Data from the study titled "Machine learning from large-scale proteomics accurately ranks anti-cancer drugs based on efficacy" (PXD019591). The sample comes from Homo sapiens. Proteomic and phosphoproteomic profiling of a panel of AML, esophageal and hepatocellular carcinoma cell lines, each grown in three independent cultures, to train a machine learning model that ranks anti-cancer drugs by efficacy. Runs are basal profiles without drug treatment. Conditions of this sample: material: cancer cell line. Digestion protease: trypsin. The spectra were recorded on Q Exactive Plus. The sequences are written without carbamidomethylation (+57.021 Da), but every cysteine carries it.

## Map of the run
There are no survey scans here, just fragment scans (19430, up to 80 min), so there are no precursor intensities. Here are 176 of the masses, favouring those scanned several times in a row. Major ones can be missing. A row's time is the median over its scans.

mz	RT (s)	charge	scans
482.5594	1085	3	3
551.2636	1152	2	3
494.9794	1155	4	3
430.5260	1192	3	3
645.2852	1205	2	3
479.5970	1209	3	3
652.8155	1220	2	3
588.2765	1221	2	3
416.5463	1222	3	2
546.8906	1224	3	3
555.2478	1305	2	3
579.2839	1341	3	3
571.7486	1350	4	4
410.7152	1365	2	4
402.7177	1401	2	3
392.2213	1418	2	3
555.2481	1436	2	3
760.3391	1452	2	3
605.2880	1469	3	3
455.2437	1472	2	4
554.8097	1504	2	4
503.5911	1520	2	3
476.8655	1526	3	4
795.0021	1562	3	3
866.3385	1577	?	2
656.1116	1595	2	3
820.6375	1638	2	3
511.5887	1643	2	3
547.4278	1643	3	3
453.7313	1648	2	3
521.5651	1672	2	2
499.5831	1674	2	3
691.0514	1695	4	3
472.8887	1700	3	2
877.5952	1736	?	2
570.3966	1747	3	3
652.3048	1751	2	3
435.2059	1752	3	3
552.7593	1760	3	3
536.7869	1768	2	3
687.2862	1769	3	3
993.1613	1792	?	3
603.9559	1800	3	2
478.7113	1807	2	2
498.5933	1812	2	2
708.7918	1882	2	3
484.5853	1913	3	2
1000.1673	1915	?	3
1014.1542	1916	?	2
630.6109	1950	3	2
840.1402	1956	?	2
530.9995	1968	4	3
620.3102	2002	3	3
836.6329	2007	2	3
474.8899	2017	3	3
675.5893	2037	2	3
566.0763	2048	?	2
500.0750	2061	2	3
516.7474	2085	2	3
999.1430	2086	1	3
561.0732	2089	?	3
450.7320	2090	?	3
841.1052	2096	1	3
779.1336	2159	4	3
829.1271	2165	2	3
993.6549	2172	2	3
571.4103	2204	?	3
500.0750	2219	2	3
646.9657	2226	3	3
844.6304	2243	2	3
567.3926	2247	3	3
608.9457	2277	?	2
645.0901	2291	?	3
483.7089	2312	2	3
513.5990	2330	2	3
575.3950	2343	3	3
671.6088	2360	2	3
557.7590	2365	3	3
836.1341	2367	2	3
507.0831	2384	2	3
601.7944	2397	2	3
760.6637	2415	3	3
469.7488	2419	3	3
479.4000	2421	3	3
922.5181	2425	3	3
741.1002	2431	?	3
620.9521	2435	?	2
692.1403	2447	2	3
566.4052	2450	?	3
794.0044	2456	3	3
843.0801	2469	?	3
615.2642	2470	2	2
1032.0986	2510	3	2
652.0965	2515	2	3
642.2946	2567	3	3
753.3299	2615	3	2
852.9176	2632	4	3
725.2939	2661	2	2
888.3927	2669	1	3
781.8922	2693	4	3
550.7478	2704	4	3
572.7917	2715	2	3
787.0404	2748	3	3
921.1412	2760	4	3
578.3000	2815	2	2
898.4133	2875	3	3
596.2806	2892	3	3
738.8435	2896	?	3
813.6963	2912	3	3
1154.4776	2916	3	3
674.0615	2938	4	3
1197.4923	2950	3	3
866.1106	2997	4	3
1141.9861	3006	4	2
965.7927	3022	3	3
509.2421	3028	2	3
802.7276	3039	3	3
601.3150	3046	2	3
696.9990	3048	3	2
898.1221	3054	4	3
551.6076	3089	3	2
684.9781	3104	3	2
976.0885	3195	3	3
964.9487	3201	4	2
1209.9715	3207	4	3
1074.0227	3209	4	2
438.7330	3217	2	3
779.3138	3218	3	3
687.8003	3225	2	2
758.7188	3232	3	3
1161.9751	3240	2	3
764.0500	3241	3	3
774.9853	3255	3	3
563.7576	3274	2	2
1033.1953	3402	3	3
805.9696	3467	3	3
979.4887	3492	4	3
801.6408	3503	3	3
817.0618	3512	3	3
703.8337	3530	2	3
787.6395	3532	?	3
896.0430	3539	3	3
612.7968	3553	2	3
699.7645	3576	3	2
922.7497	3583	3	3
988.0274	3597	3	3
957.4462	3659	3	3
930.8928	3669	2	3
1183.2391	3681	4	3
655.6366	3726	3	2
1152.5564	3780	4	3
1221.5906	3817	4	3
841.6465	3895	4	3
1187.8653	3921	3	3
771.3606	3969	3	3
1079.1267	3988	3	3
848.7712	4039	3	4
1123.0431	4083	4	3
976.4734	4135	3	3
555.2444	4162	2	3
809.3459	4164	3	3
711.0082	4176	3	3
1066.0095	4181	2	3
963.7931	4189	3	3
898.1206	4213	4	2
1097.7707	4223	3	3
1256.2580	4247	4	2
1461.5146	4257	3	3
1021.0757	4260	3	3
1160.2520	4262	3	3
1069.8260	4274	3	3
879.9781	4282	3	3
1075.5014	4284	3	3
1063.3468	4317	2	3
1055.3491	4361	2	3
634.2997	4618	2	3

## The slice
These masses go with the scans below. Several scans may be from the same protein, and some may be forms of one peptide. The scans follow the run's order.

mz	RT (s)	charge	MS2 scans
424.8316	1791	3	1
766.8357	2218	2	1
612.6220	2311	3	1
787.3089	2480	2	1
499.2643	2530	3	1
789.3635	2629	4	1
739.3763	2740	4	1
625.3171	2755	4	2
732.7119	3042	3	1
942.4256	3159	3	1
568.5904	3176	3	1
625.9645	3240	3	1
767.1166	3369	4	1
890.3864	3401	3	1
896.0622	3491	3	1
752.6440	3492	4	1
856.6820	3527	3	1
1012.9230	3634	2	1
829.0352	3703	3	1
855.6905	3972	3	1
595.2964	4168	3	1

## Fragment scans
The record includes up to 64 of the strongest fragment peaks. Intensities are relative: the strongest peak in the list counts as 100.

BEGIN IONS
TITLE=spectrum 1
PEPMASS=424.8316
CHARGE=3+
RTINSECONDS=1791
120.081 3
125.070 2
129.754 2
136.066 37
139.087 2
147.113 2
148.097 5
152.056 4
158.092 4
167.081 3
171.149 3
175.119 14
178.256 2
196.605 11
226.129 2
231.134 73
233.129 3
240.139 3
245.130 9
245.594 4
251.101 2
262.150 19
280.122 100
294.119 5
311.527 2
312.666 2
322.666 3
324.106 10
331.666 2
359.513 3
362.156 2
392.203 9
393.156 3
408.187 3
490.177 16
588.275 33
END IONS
Peptide call: unassigned

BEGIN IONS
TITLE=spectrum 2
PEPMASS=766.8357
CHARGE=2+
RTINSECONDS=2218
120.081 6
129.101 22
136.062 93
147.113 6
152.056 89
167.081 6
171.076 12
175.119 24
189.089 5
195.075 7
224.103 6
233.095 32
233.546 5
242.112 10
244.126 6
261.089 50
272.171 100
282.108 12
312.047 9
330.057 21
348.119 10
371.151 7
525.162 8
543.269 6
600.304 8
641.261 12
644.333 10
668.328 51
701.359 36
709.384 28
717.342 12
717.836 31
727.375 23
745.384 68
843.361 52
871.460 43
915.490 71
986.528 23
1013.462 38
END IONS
Peptide call: MESTAGITTTTS(+79.97)PR (0.90) / MESTAGITTT(+79.97)TSPR (0.05)
Assigned peaks, assuming the first: 175.119 [y1] | 272.171 [y2] | 641.261 [y5] | 843.361 [y7] | 1013.462 [y9] | 261.089 [b2] | 348.119 [b3] | 644.333 [y6-H3PO4] | 745.384 [y7-H3PO4] | 915.490 [y9-H3PO4] | 986.528 [y10-H3PO4] | 233.095 [a2]

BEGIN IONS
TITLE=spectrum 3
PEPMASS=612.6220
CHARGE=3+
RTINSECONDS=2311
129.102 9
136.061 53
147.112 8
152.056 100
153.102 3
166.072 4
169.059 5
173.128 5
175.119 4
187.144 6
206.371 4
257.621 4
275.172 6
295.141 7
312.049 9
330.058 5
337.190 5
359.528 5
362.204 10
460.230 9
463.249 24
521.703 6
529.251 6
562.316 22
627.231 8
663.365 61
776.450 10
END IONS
Peptide call: RSS(+79.97)FSEGQTLTVTSGAK (0.45) / RS(+79.97)SFSEGQTLTVTSGAK (0.40) / RSSFS(+79.97)EGQTLTVTSGAK (0.10)
Assigned peaks, assuming the first: 147.112 [y1] | 275.172 [y3] | 362.204 [y4] | 463.249 [y5] | 562.316 [y6] | 663.365 [y7] | 776.450 [y8] | 129.102 [y1-H2O] | 460.230 [b4-H3PO4] | 627.231 [b5-H2O] | 521.703 [b9-H2O^2]

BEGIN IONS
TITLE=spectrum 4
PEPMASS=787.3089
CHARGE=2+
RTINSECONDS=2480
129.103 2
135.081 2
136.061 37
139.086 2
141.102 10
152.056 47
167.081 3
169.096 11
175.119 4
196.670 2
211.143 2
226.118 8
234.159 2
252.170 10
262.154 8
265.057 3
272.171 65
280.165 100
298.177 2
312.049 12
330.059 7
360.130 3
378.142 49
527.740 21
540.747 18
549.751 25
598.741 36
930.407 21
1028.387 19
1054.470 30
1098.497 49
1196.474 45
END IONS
Peptide call: S(+79.97)PLPAGPSSCTS(+79.97)PR (0.80)
Assigned peaks: 175.119 [y1] | 272.171 [y2] | 1028.387 [y9] | 1196.474 [y11] | 598.741 [y11^2] | 265.057 [b2] | 378.142 [b3] | 930.407 [y9-H3PO4] | 1098.497 [y11-H3PO4] | 549.751 [y11-H3PO4^2] | 167.081 [b2-H3PO4] | 280.165 [b3-H3PO4] | 360.130 [b3-H2O] | 141.102 [internal PA-CO] | 169.096 [internal PA] | 211.143 [internal PL] | 226.118 [internal PAG]

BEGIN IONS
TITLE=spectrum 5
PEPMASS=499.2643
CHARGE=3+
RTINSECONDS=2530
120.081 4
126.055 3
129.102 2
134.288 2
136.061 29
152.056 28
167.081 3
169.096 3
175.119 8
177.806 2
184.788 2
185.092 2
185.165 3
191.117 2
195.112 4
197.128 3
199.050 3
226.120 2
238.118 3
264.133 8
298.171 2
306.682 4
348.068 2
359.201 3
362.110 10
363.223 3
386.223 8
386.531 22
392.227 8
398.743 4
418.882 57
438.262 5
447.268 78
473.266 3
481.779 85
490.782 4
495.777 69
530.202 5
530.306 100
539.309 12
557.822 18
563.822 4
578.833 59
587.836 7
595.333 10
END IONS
Peptide call: GALPPS(+79.97)PALPRPSR (0.99)
Assigned peaks: 175.119 [y1] | 359.201 [y3] | 306.682 [y5^2] | 363.223 [y6^2] | 398.743 [y7^2] | 447.268 [y8^2] | 418.882 [y11^3] | 595.333 [y5-NH3] | 298.171 [y5-NH3^2] | 438.262 [y8-H2O^2] | 481.779 [y9-H3PO4^2] | 530.306 [y10-H3PO4^2] | 578.833 [y11-H3PO4^2] | 167.081 [internal PS-H2O] | 169.096 [internal PA] | 185.092 [internal PS] | 195.112 [internal PP] | 362.110 [internal PPS(+79.97)] | 530.202 [internal PPS(+79.97)PA]

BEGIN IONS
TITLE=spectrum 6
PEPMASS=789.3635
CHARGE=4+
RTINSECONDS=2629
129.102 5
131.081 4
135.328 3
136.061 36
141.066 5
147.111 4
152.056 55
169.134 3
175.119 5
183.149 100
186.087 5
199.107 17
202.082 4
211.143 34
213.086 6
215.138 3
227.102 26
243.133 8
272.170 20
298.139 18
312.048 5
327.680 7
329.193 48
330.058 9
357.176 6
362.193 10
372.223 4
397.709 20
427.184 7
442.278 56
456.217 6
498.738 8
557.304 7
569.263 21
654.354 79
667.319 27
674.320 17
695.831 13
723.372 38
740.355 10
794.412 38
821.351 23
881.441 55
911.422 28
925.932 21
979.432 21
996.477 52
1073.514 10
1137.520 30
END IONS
Peptide call: PIPEAEEAQRPEPVGTSSNADSAS(+79.97)PDLGPR (0.90)
Assigned peaks: 175.119 [y1] | 272.170 [y2] | 329.193 [y3] | 442.278 [y4] | 557.304 [y5] | 654.354 [y6] | 327.680 [y6^2] | 821.351 [y7] | 979.432 [y9] | 211.143 [b2] | 674.320 [b12^2] | 723.372 [y7-H3PO4] | 362.193 [y7-H3PO4^2] | 794.412 [y8-H3PO4] | 397.709 [y8-H3PO4^2] | 881.441 [y9-H3PO4] | 996.477 [y10-H3PO4] | 498.738 [y10-H3PO4^2] | 183.149 [a2] | 186.087 [internal NA] | 199.107 [internal PE-CO] | 202.082 [internal SN] | 213.086 [internal PD] | 227.102 [internal PE] | 298.139 [internal PEA] | 427.184 [internal PEAE]

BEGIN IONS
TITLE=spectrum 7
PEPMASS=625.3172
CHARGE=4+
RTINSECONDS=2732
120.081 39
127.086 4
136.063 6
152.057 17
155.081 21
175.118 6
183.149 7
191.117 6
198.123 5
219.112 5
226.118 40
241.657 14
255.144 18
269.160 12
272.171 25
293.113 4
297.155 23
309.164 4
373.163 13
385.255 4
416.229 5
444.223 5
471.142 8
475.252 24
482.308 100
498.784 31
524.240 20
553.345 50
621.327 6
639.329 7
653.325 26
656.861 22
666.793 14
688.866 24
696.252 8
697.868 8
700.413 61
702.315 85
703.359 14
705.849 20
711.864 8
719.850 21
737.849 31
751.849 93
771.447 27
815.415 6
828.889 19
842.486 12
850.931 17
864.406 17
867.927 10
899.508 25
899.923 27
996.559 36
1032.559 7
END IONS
Peptide call: M(+15.99)RS(+79.97)PQPARPGSAAVPGAAFAPIPR (0.99)
Assigned peaks: 175.118 [y1] | 272.171 [y2] | 385.255 [y3] | 482.308 [y4] | 241.657 [y4^2] | 553.345 [y5] | 700.413 [y6] | 771.447 [y7] | 842.486 [y8] | 899.508 [y9] | 996.559 [y10] | 498.784 [y10^2] | 471.142 [b3] | 696.252 [b5] | 666.793 [b12^2] | 702.315 [b13^2] | 751.849 [b14^2] | 828.889 [b16^2] | 864.406 [b17^2] | 899.923 [b18^2] | 255.144 [y2-NH3] | 653.325 [b13-H3PO4^2] | 815.415 [b17-H3PO4^2] | 850.931 [b18-H3PO4^2] | 127.086 [internal PG-CO] | 155.081 [internal PG] | 191.117 [internal AF-CO] | 198.123 [internal PQ-CO] | 219.112 [internal AF] | 226.118 [internal PQ] | 297.155 [internal QPA] | 444.223 [internal PGAAF] | 120.081 [Imm-F]

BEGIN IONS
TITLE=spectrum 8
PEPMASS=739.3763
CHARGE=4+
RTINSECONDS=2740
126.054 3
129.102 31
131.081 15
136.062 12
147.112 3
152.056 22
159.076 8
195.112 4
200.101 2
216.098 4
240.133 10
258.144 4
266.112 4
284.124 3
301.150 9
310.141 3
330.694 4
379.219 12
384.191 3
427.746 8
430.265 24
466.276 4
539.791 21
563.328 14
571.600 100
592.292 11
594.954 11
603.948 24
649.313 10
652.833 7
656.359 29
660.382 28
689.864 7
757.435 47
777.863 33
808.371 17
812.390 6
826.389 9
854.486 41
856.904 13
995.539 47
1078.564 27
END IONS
Peptide call: SAGAENPRPFS(+79.97)PPRAPPPPPPPPPPPPR (0.90)
Assigned peaks: 466.276 [y4] | 563.328 [y5] | 660.382 [y6] | 330.694 [y6^2] | 757.435 [y7] | 379.219 [y7^2] | 854.486 [y8] | 427.746 [y8^2] | 159.076 [b2] | 216.098 [b3] | 808.371 [b15^2] | 856.904 [b16^2] | 571.600 [b16^3] | 603.948 [b17^3] | 131.081 [a2] | 195.112 [internal PP] | 200.101 [internal AGA]

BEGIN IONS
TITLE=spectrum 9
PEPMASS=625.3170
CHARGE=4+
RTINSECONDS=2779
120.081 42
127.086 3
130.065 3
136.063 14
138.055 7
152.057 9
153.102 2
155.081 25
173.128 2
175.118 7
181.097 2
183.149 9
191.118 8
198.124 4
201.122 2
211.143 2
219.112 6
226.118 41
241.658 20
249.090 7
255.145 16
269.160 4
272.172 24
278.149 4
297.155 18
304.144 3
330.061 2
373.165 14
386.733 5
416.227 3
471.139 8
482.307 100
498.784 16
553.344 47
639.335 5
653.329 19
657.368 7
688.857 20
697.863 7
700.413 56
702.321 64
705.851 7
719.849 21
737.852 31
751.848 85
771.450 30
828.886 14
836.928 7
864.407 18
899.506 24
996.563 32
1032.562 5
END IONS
The same precursor as scan 7. Shared peaks include that scan's y4, y4^2, y5, y6, y7, y9, y10 and y10^2.
Peptide call: M(+15.99)RS(+79.97)PQPARPGSAAVPGAAFAPIPR (0.98)
Assigned peaks: 175.118 [y1] | 272.172 [y2] | 482.307 [y4] | 241.658 [y4^2] | 553.344 [y5] | 700.413 [y6] | 771.450 [y7] | 899.506 [y9] | 996.563 [y10] | 498.784 [y10^2] | 304.144 [b2] | 471.139 [b3] | 373.165 [b9^3] | 702.321 [b13^2] | 751.848 [b14^2] | 828.886 [b16^2] | 864.407 [b17^2] | 255.145 [y2-NH3] | 653.329 [b13-H3PO4^2] | 127.086 [internal PG-CO] | 155.081 [internal PG] | 183.149 [internal PI-CO] | 191.118 [internal AF-CO] | 198.124 [internal PQ-CO] | 211.143 [internal PI] | 219.112 [internal AF] | 226.118 [internal PQ] | 297.155 [internal QPA] | 120.081 [Imm-F]

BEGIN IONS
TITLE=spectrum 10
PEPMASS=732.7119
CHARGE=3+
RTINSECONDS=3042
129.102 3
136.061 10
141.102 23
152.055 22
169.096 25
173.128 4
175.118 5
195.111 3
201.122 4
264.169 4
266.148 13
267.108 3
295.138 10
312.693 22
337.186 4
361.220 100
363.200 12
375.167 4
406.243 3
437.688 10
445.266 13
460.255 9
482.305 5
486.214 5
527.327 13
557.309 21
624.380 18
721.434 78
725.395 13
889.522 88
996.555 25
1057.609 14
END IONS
Peptide call: SLNST(+79.97)PPPPPAPAPAPPPALAR (0.55) / SLNS(+79.97)TPPPPPAPAPAPPPALAR (0.30)
Assigned peaks, assuming the first: 175.118 [y1] | 527.327 [y5] | 264.169 [y5^2] | 624.380 [y6] | 312.693 [y6^2] | 721.434 [y7] | 361.220 [y7^2] | 889.522 [y9] | 445.266 [y9^2] | 1057.609 [y11] | 201.122 [b2] | 173.128 [a2] | 141.102 [internal PA-CO] | 169.096 [internal PA] | 195.111 [internal PP] | 266.148 [internal PPA] | 337.186 [internal PAPA] | 363.200 [internal PPPA] | 460.255 [internal PPPPA] | 557.309 [internal PPPPPA]

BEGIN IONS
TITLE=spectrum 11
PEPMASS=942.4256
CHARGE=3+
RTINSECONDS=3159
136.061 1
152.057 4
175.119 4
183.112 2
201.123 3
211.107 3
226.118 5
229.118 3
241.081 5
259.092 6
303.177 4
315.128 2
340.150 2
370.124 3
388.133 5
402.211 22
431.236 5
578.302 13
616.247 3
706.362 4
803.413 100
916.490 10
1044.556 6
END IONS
Peptide call: EVEEELATSGGQS(+79.97)PTGEQIPQFQQR (0.60) / EVEEELATS(+79.97)GGQSPTGEQIPQFQQR (0.10) / EVEEELATSGGQSPT(+79.97)GEQIPQFQQR (0.10) / EVEEELAT(+79.97)SGGQSPTGEQIPQFQQR (0.05)
Assigned peaks, assuming the first: 175.119 [y1] | 303.177 [y2] | 431.236 [y3] | 578.302 [y4] | 706.362 [y5] | 803.413 [y6] | 402.211 [y6^2] | 916.490 [y7] | 1044.556 [y8] | 229.118 [b2] | 616.247 [b5] | 211.107 [b2-H2O] | 340.150 [b3-H2O] | 201.123 [a2] | 226.118 [internal PQ] | 241.081 [internal EE-H2O] | 259.092 [internal EE] | 315.128 [internal GEQ] | 370.124 [internal EEE-H2O] | 388.133 [internal EEE]

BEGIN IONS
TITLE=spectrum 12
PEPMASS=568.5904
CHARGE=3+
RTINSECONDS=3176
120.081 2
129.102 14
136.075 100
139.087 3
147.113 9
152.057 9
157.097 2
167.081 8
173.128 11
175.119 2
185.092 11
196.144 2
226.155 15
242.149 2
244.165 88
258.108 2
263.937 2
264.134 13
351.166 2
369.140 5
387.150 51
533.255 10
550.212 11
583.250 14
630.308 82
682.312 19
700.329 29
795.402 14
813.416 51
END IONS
Peptide call: S(+79.97)PPSYSVLYPSSDPK (0.75) / SPPSYS(+79.97)VLYPSSDPK (0.10) / SPPS(+79.97)YSVLYPSSDPK (0.10)
Assigned peaks, assuming the first: 147.113 [y1] | 244.165 [y2] | 533.255 [y5] | 630.308 [y6] | 129.102 [y1-H2O] | 226.155 [y2-H2O] | 167.081 [b2-H3PO4] | 264.134 [b3-H3PO4] | 351.166 [b4-H3PO4] | 700.329 [b7-H3PO4] | 813.416 [b8-H3PO4] | 157.097 [internal PS-CO] | 185.092 [internal PS] | 387.150 [internal PSSD] | 136.075 [Imm-Y]

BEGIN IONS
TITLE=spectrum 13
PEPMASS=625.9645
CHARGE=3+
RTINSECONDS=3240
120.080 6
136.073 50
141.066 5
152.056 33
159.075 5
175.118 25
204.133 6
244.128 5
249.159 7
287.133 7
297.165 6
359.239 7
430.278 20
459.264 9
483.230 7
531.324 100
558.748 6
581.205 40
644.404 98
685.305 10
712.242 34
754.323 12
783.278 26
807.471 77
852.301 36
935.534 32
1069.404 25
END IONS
Peptide call: RAS(+79.97)GEMASAQYITAALR (0.99)
Assigned peaks: 175.118 [y1] | 359.239 [y3] | 430.278 [y4] | 531.324 [y5] | 644.404 [y6] | 807.471 [y7] | 935.534 [y8] | 581.205 [b5] | 712.242 [b6] | 783.278 [b7] | 1069.404 [b10] | 459.264 [y8-H2O^2] | 297.165 [b3-H3PO4] | 483.230 [b5-H3PO4] | 685.305 [b7-H3PO4] | 852.301 [b8-H2O] | 141.066 [internal AS-H2O] | 159.075 [internal AS] | 244.128 [internal TAA] | 287.133 [internal SAQ] | 136.073 [Imm-Y]

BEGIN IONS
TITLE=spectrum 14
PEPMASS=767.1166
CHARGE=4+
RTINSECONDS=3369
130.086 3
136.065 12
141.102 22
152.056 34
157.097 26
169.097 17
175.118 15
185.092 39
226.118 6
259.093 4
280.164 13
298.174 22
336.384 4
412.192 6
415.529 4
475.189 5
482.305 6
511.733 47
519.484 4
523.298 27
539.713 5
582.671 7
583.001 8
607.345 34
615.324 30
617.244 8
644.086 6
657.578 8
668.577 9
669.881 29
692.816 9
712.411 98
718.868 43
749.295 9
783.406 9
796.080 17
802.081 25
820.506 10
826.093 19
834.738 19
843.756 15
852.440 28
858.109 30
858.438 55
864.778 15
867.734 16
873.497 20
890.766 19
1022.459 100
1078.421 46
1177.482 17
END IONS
Peptide call: SPLPAGPSSCTS(+79.97)PRS(+79.97)PLPAPPRPFLYR (0.60) / SPLPAGPS(+79.97)SCTSPRS(+79.97)PLPAPPRPFLYR (0.10) / SPLPAGPSS(+79.97)CTSPRS(+79.97)PLPAPPRPFLYR (0.10) / SPLPAGPSSCT(+79.97)SPRS(+79.97)PLPAPPRPFLYR (0.05)
Assigned peaks, assuming the first: 175.118 [y1] | 523.298 [y8^2] | 607.345 [y10^2] | 712.411 [y12^2] | 615.324 [y15^3] | 185.092 [b2] | 298.174 [b3] | 873.497 [y15-H3PO4^2] | 280.164 [b3-H2O] | 157.097 [a2] | 226.118 [internal PAG]

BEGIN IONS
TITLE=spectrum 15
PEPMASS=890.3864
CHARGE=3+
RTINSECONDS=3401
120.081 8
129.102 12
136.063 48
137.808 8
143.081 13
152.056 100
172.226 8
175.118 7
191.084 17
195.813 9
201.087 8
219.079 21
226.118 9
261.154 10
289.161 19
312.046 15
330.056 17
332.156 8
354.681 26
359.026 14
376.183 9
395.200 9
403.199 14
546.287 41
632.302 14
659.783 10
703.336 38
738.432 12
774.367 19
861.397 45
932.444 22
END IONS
Peptide call: CTPGTGLGTS(+79.97)PALAGDEAASAADLDNR selected as M+1 (0.50) / CT(+79.97)PGTGLGTSPALAGDEAASAADLDNR selected as M+1 (0.25) / CTPGTGLGT(+79.97)SPALAGDEAASAADLDNR selected as M+1 (0.05) / CTPGT(+79.97)GLGTSPALAGDEAASAADLDNR selected as M+1 (0.05)
Assigned peaks, assuming the first: 175.118 [y1] | 289.161 [y2] | 632.302 [y5] | 703.336 [y6] | 774.367 [y7] | 861.397 [y8] | 932.444 [y9]

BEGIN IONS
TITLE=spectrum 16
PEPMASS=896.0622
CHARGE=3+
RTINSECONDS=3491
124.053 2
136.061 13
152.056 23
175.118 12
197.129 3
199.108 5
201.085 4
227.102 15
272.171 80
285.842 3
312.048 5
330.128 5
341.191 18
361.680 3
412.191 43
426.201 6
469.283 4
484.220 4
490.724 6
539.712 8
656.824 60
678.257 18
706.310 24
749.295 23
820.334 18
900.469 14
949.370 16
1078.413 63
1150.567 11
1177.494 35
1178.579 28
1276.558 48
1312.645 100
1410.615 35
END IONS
Peptide call: DRAS(+79.97)PAAAEEVVPEWASCLKS(+79.97)PR (0.99)
Assigned peaks: 175.118 [y1] | 272.171 [y2] | 1410.615 [y11] | 678.257 [b6] | 749.295 [b7] | 820.334 [b8] | 949.370 [b9] | 1078.413 [b10] | 539.712 [b10^2] | 1177.494 [b11] | 1276.558 [b12] | 341.191 [y3-H3PO4] | 469.283 [y4-H3PO4] | 900.469 [y8-H3PO4] | 1312.645 [y11-H3PO4] | 656.824 [y11-H3PO4^2] | 412.191 [b4-H3PO4] | 361.680 [b8-H3PO4^2] | 426.201 [b9-H3PO4^2] | 490.724 [b10-H3PO4^2] | 1178.579 [b12-H3PO4] | 197.129 [internal VP] | 199.108 [internal PE-CO] | 201.085 [internal AE] | 227.102 [internal PE] | 330.128 [internal AEE] | 484.220 [internal PEWA]

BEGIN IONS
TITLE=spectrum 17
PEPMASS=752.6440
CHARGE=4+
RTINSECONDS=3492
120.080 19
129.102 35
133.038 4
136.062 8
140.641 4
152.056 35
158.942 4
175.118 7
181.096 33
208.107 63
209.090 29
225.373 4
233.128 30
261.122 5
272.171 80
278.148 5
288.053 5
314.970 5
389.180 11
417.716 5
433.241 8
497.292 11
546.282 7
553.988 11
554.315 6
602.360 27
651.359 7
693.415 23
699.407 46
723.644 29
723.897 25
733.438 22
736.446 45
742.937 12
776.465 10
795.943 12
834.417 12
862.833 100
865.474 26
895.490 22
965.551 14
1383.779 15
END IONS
Peptide call: QPPYQLRPSLFVLS(+79.97)PIKEPAKVS(+79.97)PR (0.65) / QPPYQLRPS(+79.97)LFVLSPIKEPAKVS(+79.97)PR (0.20) / QPPY(+79.97)QLRPSLFVLSPIKEPAKVS(+79.97)PR (0.05)
Assigned peaks, assuming the first: 175.118 [y1] | 272.171 [y2] | 834.417 [y7] | 417.716 [y7^2] | 546.282 [y9^2] | 651.359 [y11^2] | 736.446 [y7-H3PO4] | 497.292 [y9-H3PO4^2] | 602.360 [y11-H3PO4^2] | 208.107 [b2-H2O] | 209.090 [b2-NH3] | 865.474 [b7-H2O] | 433.241 [b7-H2O^2] | 233.128 [internal PY-CO] | 261.122 [internal PY] | 389.180 [internal PYQ] | 120.080 [Imm-F]

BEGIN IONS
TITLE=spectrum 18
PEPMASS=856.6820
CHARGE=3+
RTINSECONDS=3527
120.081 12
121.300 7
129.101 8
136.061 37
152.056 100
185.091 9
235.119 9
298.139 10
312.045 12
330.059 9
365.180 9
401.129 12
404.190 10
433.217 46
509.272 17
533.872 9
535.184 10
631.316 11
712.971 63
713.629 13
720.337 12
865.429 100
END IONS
Peptide call: LSDPPTS(+79.97)PSS(+79.97)PSQMMPHVQTHF (0.20) / LSDPPTS(+79.97)PS(+79.97)SPSQMMPHVQTHF (0.05) / LS(+79.97)DPPTSPSS(+79.97)PSQMMPHVQTHF (0.05)
Assigned peaks, assuming the first: 404.190 [y3] | 631.316 [y5] | 865.429 [y7] | 433.217 [y7^2] | 720.337 [y12^2] | 298.139 [b3-H2O] | 120.081 [Imm-F]

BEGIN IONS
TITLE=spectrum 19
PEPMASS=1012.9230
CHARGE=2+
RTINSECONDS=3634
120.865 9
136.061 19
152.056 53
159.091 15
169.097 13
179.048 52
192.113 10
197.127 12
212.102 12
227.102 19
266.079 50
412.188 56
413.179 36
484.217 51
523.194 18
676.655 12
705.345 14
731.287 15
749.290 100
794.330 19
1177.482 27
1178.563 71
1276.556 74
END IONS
Against scan 16, the neutral mass is about 661.33 Da lighter. Recurring here: scan 16's b7, b11 and b12.
Peptide call: DRAS(+79.97)PAAAEEVVPEWASC (0.90)
Assigned peaks: 179.048 [y1] | 266.079 [y2] | 523.194 [y4] | 749.290 [b7] | 1177.482 [b11] | 1276.556 [b12] | 412.188 [b4-H3PO4] | 731.287 [b7-H2O] | 1178.563 [b12-H3PO4] | 169.097 [internal PA] | 197.127 [internal VP] | 227.102 [internal PE] | 413.179 [internal PEW] | 484.217 [internal PEWA] | 159.091 [Imm-W]

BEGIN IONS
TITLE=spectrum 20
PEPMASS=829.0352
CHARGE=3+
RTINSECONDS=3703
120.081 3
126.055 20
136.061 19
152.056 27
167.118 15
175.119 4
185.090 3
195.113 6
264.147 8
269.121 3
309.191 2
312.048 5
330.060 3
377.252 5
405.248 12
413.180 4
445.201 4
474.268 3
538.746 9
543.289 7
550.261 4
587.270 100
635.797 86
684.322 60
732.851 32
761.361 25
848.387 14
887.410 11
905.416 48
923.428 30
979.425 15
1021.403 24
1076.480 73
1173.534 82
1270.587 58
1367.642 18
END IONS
Peptide call: GSSMSS(+79.97)PPPLPPPPPMSPSWSER (0.45) / GSSMS(+79.97)SPPPLPPPPPMSPSWSER (0.15) / GSS(+79.97)MSSPPPLPPPPPMSPSWSER (0.15) / GS(+79.97)SMSSPPPLPPPPPMSPSWSER (0.10)
Assigned peaks, assuming the first: 175.119 [y1] | 761.361 [y6] | 848.387 [y7] | 979.425 [y8] | 1076.480 [y9] | 538.746 [y9^2] | 1173.534 [y10] | 587.270 [y10^2] | 1270.587 [y11] | 635.797 [y11^2] | 1367.642 [y12] | 684.322 [y12^2] | 732.851 [y13^2] | 1021.403 [b10] | 923.428 [b10-H3PO4] | 167.118 [internal PP-CO] | 185.090 [internal SP] | 195.113 [internal PP] | 405.248 [internal PPPL]

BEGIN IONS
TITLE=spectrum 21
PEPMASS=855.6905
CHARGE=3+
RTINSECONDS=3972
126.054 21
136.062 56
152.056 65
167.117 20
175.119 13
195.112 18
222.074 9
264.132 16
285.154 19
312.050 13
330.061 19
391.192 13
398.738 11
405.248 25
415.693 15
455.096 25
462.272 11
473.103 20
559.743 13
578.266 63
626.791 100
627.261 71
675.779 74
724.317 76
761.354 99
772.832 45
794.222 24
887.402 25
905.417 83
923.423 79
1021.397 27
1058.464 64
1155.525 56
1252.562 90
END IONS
Peptide call: GSSMS(+79.97)SPPPLPPPPPMS(+79.97)PSWSER (0.30) / GSS(+79.97)MSSPPPLPPPPPMS(+79.97)PSWSER (0.20) / GS(+79.97)SMSSPPPLPPPPPMS(+79.97)PSWSER (0.20) / GSSMSS(+79.97)PPPLPPPPPMS(+79.97)PSWSER (0.15)
Assigned peaks, assuming the first: 175.119 [y1] | 391.192 [y3] | 761.354 [y6] | 675.779 [y11^2] | 772.832 [y13^2] | 1021.397 [b10] | 415.693 [y7-H3PO4^2] | 1058.464 [y9-H3PO4] | 1155.525 [y10-H3PO4] | 578.266 [y10-H3PO4^2] | 626.791 [y11-H3PO4^2] | 923.423 [b10-H3PO4] | 167.117 [internal PP-CO] | 195.112 [internal PP] | 405.248 [internal PPPL]

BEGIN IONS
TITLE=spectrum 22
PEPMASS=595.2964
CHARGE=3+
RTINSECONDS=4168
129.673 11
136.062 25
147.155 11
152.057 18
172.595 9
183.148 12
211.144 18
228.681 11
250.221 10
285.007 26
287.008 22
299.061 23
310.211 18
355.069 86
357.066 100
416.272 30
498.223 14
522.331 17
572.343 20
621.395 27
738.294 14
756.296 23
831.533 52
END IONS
Peptide call: VAS(+79.97)EEEEVPLVVYLK (0.90)
Assigned peaks: 522.331 [y4] | 621.395 [y5] | 831.533 [y7] | 416.272 [y7^2] | 498.223 [b5-H3PO4] | 756.296 [b7-H3PO4] | 310.211 [internal VPL] | 572.343 [internal PLVVY]

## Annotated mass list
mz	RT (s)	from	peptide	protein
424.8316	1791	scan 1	not assigned	-
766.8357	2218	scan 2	MESTAGITTTTS(+79.97)PR (site uncertain)	RB1CC1
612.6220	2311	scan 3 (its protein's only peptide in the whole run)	RSS(+79.97)FSEGQTLTVTSGAK (site uncertain)	RUBCN (rests on one peptide)
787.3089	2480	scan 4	S(+79.97)PLPAGPSSCTS(+79.97)PR (uncertain)	SYNPO, if the peptide is right
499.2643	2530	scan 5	GALPPS(+79.97)PALPRPSR	SYNPO (or a close relative)
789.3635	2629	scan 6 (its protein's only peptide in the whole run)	PIPEAEEAQRPEPVGTSSNADSAS(+79.97)PDLGPR	EPS8L1 (rests on one peptide)
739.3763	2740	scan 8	SAGAENPRPFS(+79.97)PPRAPPPPPPPPPPPPR	SYNPO
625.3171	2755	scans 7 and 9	M(+15.99)RS(+79.97)PQPARPGSAAVPGAAFAPIPR	SYNPO
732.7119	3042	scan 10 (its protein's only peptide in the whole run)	SLNST(+79.97)PPPPPAPAPAPPPALAR (site uncertain)	EPS8L1 (rests on one peptide)
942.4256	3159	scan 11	EVEEELATSGGQS(+79.97)PTGEQIPQFQQR (site uncertain)	MACF1
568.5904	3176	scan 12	S(+79.97)PPSYSVLYPSSDPK (site uncertain)	SYNPO (or a close relative)
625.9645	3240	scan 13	RAS(+79.97)GEMASAQYITAALR	USP14
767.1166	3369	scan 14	SPLPAGPSSCTS(+79.97)PRS(+79.97)PLPAPPRPFLYR (site uncertain)	SYNPO
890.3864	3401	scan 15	CTPGTGLGTS(+79.97)PALAGDEAASAADLDNR selected as M+1 (site uncertain)	IRS1
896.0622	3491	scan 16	DRAS(+79.97)PAAAEEVVPEWASCLKS(+79.97)PR	SYNPO (or a close relative)
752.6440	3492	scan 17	QPPYQLRPSLFVLS(+79.97)PIKEPAKVS(+79.97)PR (site uncertain)	SYNPO (or a close relative)
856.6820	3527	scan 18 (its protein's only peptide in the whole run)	LSDPPTS(+79.97)PSS(+79.97)PSQMMPHVQTHF (only a guess)	MTM1, if the peptide is right (rests on one peptide)
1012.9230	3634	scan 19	DRAS(+79.97)PAAAEEVVPEWASC	SYNPO (or a close relative)
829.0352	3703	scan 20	GSSMSS(+79.97)PPPLPPPPPMSPSWSER (site uncertain)	SYNPO
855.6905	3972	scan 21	GSSMS(+79.97)SPPPLPPPPPMS(+79.97)PSWSER (site uncertain)	SYNPO
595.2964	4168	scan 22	VAS(+79.97)EEEEVPLVVYLK	SYNPO (or a close relative)

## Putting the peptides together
- Scans 5, 7, 8, 9, 12, 14, 16, 17, 19, 20, 21 and 22: 10 peptides of Isoform 2 of Synaptopodin (SYNPO, Q8N3V7-2). These scans cover residues 17-31, 336-350, 438-460, 562-586, 605-618, 713-735 and 774-852 of its 903 residues. 6 of the peptides could also come from a close relative. Scan 4 may belong here too.
- Scans 6 and 10: 2 peptides of Epidermal growth factor receptor kinase substrate 8-like protein 1 (EPS8L1, Q8TE68). These scans cover residues 216-245 and 549-570 of its 723 residues.